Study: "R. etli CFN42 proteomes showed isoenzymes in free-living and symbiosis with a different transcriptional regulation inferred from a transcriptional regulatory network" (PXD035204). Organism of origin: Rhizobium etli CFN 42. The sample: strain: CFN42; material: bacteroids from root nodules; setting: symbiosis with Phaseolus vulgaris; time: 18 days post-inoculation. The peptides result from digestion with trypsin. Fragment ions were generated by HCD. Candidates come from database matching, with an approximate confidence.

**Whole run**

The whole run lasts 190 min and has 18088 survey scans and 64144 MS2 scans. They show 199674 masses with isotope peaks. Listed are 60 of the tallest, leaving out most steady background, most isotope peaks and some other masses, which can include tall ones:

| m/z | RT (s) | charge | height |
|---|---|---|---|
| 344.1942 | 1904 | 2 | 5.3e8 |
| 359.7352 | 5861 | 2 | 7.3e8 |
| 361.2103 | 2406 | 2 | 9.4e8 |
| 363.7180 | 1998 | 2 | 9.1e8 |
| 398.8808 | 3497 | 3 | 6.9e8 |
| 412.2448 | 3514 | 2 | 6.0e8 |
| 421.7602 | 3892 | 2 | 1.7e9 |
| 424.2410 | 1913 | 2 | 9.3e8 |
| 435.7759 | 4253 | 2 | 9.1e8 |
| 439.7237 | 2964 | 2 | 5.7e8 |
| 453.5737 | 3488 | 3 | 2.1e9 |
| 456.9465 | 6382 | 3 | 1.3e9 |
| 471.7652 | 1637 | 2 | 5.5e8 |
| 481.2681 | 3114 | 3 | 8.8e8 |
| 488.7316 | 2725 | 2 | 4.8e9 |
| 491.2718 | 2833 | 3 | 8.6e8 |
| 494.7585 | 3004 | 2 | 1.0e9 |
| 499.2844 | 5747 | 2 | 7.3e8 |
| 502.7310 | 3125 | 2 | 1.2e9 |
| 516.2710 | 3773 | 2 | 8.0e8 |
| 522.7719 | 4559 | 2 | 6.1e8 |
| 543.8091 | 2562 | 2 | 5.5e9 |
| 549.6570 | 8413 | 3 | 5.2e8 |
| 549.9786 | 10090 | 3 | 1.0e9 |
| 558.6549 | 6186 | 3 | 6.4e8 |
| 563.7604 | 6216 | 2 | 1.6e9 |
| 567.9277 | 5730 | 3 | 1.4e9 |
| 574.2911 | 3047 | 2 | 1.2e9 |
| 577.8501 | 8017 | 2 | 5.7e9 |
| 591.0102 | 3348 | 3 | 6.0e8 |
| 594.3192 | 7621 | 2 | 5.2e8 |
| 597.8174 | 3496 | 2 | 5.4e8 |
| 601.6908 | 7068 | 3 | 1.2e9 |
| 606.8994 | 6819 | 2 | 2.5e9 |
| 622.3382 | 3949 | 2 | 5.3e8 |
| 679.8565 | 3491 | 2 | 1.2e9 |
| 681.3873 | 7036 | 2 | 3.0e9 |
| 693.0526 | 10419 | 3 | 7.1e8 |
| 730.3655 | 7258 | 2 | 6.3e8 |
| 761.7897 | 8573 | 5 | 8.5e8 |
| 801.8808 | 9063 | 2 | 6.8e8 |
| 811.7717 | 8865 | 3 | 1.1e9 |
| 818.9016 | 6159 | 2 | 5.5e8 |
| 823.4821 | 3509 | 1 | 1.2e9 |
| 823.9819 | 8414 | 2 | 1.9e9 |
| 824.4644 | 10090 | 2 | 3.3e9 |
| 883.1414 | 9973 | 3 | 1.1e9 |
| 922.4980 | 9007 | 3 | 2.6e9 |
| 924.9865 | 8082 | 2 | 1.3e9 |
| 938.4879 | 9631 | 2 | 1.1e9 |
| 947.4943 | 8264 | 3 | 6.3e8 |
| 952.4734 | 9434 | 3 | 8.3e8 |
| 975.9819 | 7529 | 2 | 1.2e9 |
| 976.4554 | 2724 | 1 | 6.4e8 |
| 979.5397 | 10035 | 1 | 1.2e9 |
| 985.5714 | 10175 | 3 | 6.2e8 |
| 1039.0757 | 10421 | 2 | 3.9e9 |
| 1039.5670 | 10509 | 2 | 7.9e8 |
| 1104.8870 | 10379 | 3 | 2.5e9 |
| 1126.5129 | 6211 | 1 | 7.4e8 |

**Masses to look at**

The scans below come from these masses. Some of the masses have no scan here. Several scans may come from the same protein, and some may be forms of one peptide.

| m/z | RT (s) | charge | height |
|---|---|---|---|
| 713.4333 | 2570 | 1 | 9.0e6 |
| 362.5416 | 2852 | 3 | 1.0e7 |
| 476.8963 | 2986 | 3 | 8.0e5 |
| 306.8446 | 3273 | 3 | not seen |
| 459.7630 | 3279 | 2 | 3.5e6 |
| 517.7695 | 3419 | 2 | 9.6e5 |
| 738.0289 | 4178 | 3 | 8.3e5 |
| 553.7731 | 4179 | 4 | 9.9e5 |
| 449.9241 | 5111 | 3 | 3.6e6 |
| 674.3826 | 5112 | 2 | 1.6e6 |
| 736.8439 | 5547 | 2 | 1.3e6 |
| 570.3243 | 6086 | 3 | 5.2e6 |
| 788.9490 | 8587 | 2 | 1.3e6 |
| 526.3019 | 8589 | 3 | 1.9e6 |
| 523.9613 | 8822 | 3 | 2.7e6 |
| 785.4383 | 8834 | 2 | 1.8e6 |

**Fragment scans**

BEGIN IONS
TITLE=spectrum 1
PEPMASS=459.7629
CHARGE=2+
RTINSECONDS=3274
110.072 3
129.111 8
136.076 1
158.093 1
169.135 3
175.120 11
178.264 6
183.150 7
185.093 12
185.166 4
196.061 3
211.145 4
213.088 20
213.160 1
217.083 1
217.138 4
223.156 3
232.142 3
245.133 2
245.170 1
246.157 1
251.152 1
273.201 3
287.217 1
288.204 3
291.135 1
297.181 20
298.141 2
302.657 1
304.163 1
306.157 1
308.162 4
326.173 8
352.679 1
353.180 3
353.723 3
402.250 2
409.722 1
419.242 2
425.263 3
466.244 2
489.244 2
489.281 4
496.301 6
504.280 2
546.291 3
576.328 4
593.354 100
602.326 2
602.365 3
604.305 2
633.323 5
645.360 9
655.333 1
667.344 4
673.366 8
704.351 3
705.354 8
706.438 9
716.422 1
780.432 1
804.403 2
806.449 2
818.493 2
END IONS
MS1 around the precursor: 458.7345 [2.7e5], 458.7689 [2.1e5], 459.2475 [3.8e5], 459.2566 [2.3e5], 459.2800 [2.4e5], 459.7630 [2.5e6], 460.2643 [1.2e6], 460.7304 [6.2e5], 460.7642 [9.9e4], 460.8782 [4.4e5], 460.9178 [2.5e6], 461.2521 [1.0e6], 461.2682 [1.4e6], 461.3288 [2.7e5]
Ions assigned:
y1 +R 175.120
y2 +L 288.204
y3 +H 425.263
y4 +A 496.301
y5 +P 593.354
y5^2 297.181
y6 +L 706.438
y6^2 353.723
y7^2 +P 402.250
b2 +DP 213.088
b3 +L 326.173
y1-NH3 158.093
y5-NH3 576.328
b3-H2O 308.162
a2 185.093
internal-PL-CO 183.150
internal-PL 211.145
internal-HL-CO 223.156
internal-HL 251.152
internal-PAH 306.157
internal-LPAH 419.242
H immonium 110.072
Peptide call: DPLPAHLR
Conf.: 0.99
Also possible: none in contention

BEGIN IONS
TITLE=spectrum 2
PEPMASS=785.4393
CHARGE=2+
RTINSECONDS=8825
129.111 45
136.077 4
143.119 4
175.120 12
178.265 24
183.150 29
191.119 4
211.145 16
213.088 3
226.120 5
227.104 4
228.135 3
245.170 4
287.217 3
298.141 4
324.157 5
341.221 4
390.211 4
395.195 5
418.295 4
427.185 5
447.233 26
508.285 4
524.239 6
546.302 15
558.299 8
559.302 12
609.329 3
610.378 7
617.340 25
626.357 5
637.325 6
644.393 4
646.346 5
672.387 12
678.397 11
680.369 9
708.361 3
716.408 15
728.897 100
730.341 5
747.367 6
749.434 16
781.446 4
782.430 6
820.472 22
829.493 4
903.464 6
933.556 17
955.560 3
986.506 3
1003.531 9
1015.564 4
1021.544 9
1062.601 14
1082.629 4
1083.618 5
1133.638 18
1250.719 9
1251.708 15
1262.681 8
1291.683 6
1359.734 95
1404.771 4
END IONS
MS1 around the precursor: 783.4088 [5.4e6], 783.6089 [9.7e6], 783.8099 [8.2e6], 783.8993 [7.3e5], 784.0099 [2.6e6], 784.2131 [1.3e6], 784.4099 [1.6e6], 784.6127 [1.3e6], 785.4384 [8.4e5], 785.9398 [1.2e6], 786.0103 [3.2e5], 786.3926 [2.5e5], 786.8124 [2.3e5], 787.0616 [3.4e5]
Ions assigned:
y1 +R 175.120
y6 678.397
y7 +A 749.434
y8 +A 820.472
y9 +L 933.556
y11 +AE 1133.638
y12 +E 1262.681
y13 +P 1359.734
y13^2 680.369
y14^2 +P 728.897
b2 +LP 211.145
b6 637.325
a2 183.150
a6 609.329
internal-PE 227.104
internal-PEA 298.141
internal-PPE 324.157
internal-PPEA 395.195
internal-PEAE 427.185
internal-PPEAE 524.239
Y immonium 136.077
Peptide call: LPPEAELAAGIYAVR
Conf.: 0.99
Also possible: none in contention

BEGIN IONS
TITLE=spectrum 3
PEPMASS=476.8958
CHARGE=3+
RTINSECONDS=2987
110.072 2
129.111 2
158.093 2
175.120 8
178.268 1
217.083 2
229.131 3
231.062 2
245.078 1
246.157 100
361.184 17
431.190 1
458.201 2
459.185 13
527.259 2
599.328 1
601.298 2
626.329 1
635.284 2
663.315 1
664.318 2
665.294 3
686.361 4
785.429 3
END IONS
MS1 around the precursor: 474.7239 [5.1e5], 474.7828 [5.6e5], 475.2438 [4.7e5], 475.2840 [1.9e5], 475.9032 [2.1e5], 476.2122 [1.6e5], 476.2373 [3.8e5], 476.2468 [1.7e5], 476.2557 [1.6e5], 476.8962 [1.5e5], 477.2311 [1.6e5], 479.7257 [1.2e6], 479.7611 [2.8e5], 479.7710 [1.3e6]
Ions assigned:
y1 +R 175.120
y5 599.328
y6 +S 686.361
y7 +V 785.429
b2 +DE 245.078
y1-NH3 158.093
a2 217.083
H immonium 110.072
Peptide call: DENADVVSSSHIR
Conf.: 0.90
Also possible: none in contention

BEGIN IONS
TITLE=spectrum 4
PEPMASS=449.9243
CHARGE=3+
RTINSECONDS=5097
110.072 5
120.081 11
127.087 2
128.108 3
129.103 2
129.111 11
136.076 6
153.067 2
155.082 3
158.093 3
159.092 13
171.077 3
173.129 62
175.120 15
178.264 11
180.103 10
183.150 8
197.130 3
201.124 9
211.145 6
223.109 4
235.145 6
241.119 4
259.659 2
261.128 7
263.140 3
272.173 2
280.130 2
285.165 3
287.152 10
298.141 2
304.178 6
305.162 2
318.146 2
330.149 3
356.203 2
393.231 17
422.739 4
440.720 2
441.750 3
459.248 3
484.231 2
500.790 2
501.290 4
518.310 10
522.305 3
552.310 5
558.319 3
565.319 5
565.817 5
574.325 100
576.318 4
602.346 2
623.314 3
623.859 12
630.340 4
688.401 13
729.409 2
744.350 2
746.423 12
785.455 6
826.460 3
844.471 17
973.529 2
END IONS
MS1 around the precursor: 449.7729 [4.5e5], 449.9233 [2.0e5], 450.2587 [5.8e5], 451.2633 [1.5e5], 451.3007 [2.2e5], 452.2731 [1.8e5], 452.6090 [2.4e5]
Ions assigned:
y1 +R 175.120
y4 +PVF 518.310
y4^2 259.659
y7 +PQT 844.471
y7^2 422.739
y8^2 +R 500.790
y9^2 +F 574.325
y10^2 +V 623.859
b2 +TV 201.124
b6 729.409
y1-NH3 158.093
y2-H2O 304.178
y2-NH3 305.162
y7-H2O 826.460
y9-H2O^2 565.319
y9-NH3^2 565.817
b6-H2O^2 356.203
a2 173.129
internal-PV 197.130
F immonium 120.081
Peptide call: TVFRPQTPVFR
Conf.: 0.99
Also possible: none in contention

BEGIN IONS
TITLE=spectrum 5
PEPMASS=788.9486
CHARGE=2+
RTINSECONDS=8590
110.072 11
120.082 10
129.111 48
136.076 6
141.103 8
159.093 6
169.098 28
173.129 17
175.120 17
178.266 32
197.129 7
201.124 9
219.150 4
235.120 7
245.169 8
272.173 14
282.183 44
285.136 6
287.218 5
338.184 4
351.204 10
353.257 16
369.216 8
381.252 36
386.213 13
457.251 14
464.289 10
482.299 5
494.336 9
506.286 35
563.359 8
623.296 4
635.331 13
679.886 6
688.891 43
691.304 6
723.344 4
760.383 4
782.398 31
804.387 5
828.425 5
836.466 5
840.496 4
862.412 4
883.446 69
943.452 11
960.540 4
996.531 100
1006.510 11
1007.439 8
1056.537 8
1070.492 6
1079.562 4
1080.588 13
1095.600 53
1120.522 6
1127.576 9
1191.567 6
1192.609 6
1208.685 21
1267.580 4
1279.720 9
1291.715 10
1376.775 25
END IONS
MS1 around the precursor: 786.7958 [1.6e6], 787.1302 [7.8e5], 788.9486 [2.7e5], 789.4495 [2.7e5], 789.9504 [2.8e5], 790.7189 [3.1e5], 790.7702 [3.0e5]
Ions assigned:
y1 +R 175.120
y2 +P 272.173
y4 +PH 506.286
y5 +E 635.331
y6 +F 782.398
y7 +T 883.446
y8 +L 996.531
y9 +V 1095.600
y10 +L 1208.685
y11 +A 1279.720
y12 +P 1376.775
y12^2 688.891
b2 +SI 201.124
b4 +PA 369.216
b5 +L 482.299
y12-H2O^2 679.886
b4-H2O 351.204
b5-H2O 464.289
b6-H2O 563.359
a2 173.129
internal-PA-CO 141.103
internal-PA 169.098
internal-PH 235.120
internal-IPA 282.183
internal-PALV 381.252
internal-PALVL 494.336
H immonium 110.072
F immonium 120.082
Peptide call: SIPALVLTFEPHPR
Conf.: 0.99
Also possible: none in contention

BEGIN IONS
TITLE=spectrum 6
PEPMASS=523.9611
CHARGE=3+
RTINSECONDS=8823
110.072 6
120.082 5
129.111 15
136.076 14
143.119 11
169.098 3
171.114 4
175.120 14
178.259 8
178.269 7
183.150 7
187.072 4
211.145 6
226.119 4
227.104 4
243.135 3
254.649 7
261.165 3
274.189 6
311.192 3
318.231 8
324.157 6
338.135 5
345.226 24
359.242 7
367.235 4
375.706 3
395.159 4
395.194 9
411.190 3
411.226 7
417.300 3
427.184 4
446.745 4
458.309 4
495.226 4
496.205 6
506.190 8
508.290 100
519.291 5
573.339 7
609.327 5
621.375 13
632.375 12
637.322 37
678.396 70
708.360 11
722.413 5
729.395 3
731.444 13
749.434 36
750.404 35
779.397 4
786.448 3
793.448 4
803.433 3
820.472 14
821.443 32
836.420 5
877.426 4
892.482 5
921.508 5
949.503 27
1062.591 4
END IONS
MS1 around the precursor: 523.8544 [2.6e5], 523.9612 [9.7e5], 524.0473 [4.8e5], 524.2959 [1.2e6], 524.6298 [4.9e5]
The same neutral mass as scan 2, at another charge and at about the same time. The peaks in common include scan 2's b2, b6, y1, y6, y7 and y8.
Ions assigned:
y1 +R 175.120
y2 +V 274.189
y3 +A 345.226
y4 +Y 508.290
y4^2 254.649
y5 +I 621.375
y5^2 311.192
y6 +G 678.396
y7 +A 749.434
y8 +A 820.472
b2 +LP 211.145
b6 637.322
b7 +L 750.404
b8 +A 821.443
b9 +A 892.482
b10 +G 949.503
b11 +I 1062.591
b8-H2O 803.433
a2 183.150
a6 609.327
a7 722.413
a8 793.448
a10 921.508
internal-GI-CO 143.119
internal-GI 171.114
internal-PE 227.104
internal-EL 243.135
internal-PPE 324.157
internal-PPEA 395.194
internal-PEAE 427.184
Y immonium 136.076
Peptide call: LPPEAELAAGIYAVR
Conf.: 0.99
Also possible: none in contention

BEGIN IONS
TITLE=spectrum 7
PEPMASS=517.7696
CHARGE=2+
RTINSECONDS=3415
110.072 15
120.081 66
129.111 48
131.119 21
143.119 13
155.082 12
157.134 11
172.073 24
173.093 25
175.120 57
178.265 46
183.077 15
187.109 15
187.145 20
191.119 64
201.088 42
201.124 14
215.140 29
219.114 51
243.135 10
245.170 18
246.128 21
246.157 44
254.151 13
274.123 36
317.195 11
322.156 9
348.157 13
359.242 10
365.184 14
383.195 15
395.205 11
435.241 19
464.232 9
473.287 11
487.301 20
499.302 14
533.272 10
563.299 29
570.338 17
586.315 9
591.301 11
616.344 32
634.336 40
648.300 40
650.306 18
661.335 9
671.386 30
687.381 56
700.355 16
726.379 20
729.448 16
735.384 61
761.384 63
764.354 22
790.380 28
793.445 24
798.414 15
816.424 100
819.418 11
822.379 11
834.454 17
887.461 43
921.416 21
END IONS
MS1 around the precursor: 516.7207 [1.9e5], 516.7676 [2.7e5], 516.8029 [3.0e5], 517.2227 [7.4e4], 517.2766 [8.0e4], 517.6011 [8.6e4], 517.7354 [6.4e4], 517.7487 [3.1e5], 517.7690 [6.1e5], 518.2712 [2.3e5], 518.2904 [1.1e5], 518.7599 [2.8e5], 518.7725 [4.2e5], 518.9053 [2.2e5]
Ions assigned:
y1 +R 175.120
y2 +A 246.157
y3 +I 359.242
y4 +Q 487.301
y5 +E 616.344
y6 +A 687.381
y7 +E 816.424
y8 +A 887.461
b2 +FA 219.114
b3 +E 348.157
y7-H2O 798.414
a2 191.119
F immonium 120.081
Peptide call: FAEAEQIAR
Conf.: 0.99
Also possible: none in contention

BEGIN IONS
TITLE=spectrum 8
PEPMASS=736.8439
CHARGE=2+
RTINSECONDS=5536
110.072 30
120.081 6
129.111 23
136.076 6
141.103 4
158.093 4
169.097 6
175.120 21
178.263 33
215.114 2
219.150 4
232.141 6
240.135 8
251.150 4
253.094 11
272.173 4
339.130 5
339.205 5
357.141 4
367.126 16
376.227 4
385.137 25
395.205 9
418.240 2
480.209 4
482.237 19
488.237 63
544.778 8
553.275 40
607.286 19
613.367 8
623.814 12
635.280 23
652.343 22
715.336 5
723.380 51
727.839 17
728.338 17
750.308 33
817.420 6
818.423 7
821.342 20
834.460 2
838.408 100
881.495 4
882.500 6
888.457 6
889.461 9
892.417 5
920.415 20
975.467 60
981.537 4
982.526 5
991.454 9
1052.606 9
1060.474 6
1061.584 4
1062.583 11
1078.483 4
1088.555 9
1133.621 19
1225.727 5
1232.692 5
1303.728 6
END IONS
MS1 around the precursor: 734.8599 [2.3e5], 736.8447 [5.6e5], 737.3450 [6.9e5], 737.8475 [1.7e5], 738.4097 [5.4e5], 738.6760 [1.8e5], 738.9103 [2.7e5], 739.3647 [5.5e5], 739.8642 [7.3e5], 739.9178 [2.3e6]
Ions assigned:
y1 +R 175.120
y2 +G 232.141
y3 +Y 395.205
y4 +S 482.237
y5 +A 553.275
y6 +V 652.343
y7 +A 723.380
y8 +D 838.408
y9 +H 975.467
y9^2 488.237
y10 +L 1088.555
y10^2 544.778
y12^2 +GT 623.814
b4 385.137
b6 +LH 635.280
b7 +D 750.308
b8 +A 821.342
b9 +V 920.415
b10 +A 991.454
b11 +S 1078.483
y1-NH3 158.093
y2-NH3 215.114
b4-H2O 367.126
b5-H2O 480.209
b11-H2O 1060.474
a4 357.141
a6 607.286
a9 892.417
prec-H2O^2 727.839
prec-NH3^2 728.338
internal-LH 251.150
internal-HD 253.094
H immonium 110.072
Y immonium 136.076
Peptide call: [-17.0265]-QDGTLHDAVASYGR
Conf.: 0.99
Also possible: none in contention

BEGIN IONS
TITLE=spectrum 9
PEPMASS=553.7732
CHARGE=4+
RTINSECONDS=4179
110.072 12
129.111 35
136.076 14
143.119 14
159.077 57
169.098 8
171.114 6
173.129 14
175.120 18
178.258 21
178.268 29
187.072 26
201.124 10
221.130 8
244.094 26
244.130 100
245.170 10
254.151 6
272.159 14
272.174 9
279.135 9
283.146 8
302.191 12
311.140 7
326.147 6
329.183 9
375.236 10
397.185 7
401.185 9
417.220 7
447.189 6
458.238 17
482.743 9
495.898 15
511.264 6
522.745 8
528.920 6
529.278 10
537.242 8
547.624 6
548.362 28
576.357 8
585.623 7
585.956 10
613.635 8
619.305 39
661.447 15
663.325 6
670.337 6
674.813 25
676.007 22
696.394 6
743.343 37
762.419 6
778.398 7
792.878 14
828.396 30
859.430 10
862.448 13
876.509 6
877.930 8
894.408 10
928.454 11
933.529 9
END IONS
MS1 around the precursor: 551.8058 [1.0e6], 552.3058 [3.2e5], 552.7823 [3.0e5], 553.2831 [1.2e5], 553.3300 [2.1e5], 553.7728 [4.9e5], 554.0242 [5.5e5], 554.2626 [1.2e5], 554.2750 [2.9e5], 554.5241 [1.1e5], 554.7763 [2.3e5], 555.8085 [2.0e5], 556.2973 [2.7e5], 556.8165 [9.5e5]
Ions assigned:
y1 +R 175.120
y4 +GPE 458.238
y5 +A 529.278
y12^2 674.813
y13^2 +H 743.343
y13^3 495.898
y14^2 +V 792.878
y14^3 528.920
y15^2 +A 828.396
y17^2 +TV 928.454
y17^3 619.305
y19^3 +GI 676.007
b2 +DA 187.072
b3 +G 244.094
b17^2 877.930
b17^3 585.623
y5-H2O 511.264
a2 159.077
internal-GI-CO 143.119
internal-GI 171.114
internal-TV-CO 173.129
internal-TV 201.124
internal-GIT-H2O 254.151
internal-GIT 272.159
internal-SHT 326.147
H immonium 110.072
b17^3 iso1 585.956
Peptide call: DAGITVAVHGWSHTNHAGPER
Conf.: 0.99
Also possible: none in contention

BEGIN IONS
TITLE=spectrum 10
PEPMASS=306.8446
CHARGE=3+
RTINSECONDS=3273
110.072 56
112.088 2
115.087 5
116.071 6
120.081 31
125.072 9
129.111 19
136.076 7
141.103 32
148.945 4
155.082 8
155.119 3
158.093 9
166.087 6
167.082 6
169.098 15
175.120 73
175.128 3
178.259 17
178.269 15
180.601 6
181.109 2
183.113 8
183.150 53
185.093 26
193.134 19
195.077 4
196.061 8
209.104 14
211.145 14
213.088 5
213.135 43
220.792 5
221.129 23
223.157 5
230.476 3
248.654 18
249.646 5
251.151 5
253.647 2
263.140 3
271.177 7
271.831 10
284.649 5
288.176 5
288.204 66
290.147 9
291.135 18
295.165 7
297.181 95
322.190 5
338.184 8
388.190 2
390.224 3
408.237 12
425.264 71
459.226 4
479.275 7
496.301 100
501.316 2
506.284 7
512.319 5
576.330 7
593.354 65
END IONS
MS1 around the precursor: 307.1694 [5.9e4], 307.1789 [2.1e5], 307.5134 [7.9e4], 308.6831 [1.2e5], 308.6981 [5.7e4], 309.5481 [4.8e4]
Same neutral mass as scan 1, at another charge and at about the same time. Recurring here: scan 1's b2, y1, y2, y3, y4, y5 and y5^2.
Ions assigned:
y1 +R 175.120
y2 +L 288.204
y3 +H 425.264
y3^2 213.135
y4 +A 496.301
y4^2 248.654
y5 +P 593.354
y5^2 297.181
b2 +DP 213.088
y1-NH3 158.093
y2-NH3 271.177
y3-NH3 408.237
y4-NH3 479.275
y5-NH3 576.330
b2-H2O 195.077
a2 185.093
internal-PA-CO 141.103
internal-PA 169.098
internal-AH-CO 181.109
internal-PL-CO 183.150
internal-AH 209.104
internal-PL 211.145
internal-HL-CO 223.157
internal-HL 251.151
internal-AHL 322.190
H immonium 110.072
R-NH3 immonium 112.088
Peptide call: DPLPAHLR
Conf.: 0.99
Also possible: none in contention

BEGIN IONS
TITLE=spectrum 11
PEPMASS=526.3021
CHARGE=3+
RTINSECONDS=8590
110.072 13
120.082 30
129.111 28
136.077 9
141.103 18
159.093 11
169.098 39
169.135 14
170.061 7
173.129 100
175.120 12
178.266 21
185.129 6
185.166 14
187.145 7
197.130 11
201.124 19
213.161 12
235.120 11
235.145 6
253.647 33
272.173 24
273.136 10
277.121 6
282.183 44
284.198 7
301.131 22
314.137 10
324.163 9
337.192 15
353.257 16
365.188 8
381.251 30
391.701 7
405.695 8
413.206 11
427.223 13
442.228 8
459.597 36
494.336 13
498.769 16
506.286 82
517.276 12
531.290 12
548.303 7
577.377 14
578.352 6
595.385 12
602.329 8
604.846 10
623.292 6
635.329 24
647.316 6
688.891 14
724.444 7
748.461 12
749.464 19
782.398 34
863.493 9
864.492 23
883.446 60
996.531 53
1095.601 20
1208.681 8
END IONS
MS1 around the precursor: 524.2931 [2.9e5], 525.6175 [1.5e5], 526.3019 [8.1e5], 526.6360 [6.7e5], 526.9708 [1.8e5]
The same neutral mass as scan 5, at another charge and at about the same time. Shared peaks include scan 5's y4, y5, y6, y7, y8, y9, y10 and y12^2.
Ions assigned:
y1 +R 175.120
y2 +P 272.173
y4 +PH 506.286
y4^2 253.647
y5 +E 635.329
y6 +F 782.398
y6^2 391.701
y7 +T 883.446
y7^2 442.228
y8 +L 996.531
y8^2 498.769
y9 +V 1095.601
y9^2 548.303
y10 +L 1208.681
y10^2 604.846
y12^2 +PA 688.891
y12^3 459.597
b2 +SI 201.124
a2 173.129
internal-PA-CO 141.103
internal-PA 169.098
internal-AL 185.129
internal-LV-CO 185.166
internal-LV 213.161
internal-PH 235.120
internal-FE 277.121
internal-IPA 282.183
internal-ALV 284.198
internal-PALV 381.251
internal-PALVL 494.336
internal-PALVLT 595.385
H immonium 110.072
F immonium 120.082
Peptide call: SIPALVLTFEPHPR
Conf.: 0.99
Also possible: none in contention

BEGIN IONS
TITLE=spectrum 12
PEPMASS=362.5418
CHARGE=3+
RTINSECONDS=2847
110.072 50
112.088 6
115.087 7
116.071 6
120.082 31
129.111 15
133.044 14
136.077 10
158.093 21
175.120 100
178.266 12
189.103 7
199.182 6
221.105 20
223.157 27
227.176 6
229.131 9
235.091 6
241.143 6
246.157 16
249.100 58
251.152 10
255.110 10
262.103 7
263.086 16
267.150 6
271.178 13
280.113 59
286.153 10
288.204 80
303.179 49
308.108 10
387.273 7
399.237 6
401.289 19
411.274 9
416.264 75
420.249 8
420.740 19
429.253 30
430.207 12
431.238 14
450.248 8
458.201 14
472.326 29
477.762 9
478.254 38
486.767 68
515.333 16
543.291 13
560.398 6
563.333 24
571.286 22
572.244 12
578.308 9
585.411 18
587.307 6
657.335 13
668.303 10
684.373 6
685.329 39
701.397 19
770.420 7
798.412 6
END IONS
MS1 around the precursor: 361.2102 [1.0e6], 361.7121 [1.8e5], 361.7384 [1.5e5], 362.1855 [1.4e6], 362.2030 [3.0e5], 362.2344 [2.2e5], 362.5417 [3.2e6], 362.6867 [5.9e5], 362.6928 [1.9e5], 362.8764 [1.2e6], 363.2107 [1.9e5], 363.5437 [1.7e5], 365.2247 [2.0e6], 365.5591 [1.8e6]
Ions assigned:
y1 +R 175.120
y2 +L 288.204
y3 +I 401.289
y4 +N 515.333
y6 +GE 701.397
y7^2 +R 429.253
y8^2 +D 486.767
b5 571.286
b6 +N 685.329
b7 +I 798.412
y1-NH3 158.093
y2-NH3 271.178
y6-NH3 684.373
y7-H2O^2 420.249
y7-NH3^2 420.740
y8-H2O^2 477.762
y8-NH3^2 478.254
b6-NH3 668.303
a5 543.291
a6 657.335
a7 770.420
internal-IL-CO 199.182
internal-IL 227.176
internal-DRGE 458.201
R-NH3 immonium 112.088
Peptide call: LDRGENILR
Conf.: 0.99
Also possible: none in contention

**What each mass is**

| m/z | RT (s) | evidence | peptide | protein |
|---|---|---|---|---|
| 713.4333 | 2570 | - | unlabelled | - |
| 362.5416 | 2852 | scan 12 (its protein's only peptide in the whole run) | LDRGENILR | Probable universal stress protein (Q2KAU8) (rests on one peptide) |
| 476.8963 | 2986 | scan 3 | DENADVVSSSHIR | ribF |
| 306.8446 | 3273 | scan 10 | DPLPAHLR | ribF |
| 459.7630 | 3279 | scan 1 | DPLPAHLR | ribF |
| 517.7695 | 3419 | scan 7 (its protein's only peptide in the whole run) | FAEAEQIAR | Pilus assembly protein (Contains TPR repeats) (Q2KDQ0) (rests on one peptide) |
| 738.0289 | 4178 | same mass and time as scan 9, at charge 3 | DAGITVAVHGWSHTNHAGPER | Hypothetical conserved protein (Q2K047) |
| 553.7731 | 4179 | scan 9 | DAGITVAVHGWSHTNHAGPER | Hypothetical conserved protein (Q2K047) |
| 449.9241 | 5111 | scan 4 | TVFRPQTPVFR | ribF |
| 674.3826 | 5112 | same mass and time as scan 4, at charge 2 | TVFRPQTPVFR | ribF |
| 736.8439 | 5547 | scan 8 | [-17.0265]-QDGTLHDAVASYGR | ribF |
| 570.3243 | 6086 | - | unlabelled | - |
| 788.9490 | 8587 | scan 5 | SIPALVLTFEPHPR | ribF |
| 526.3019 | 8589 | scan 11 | SIPALVLTFEPHPR | ribF |
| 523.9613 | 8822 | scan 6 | LPPEAELAAGIYAVR | ribF |
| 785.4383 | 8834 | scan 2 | LPPEAELAAGIYAVR | ribF |

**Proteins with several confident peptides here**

- Scans 1, 2, 3, 4, 5, 6, 8, 10 and 11: 6 peptides of Riboflavin biosynthesis protein (ribF, Q2KBZ4). These scans cover residues 11-18, 49-73, 161-173, 217-231 and 235-248 of its 327 residues.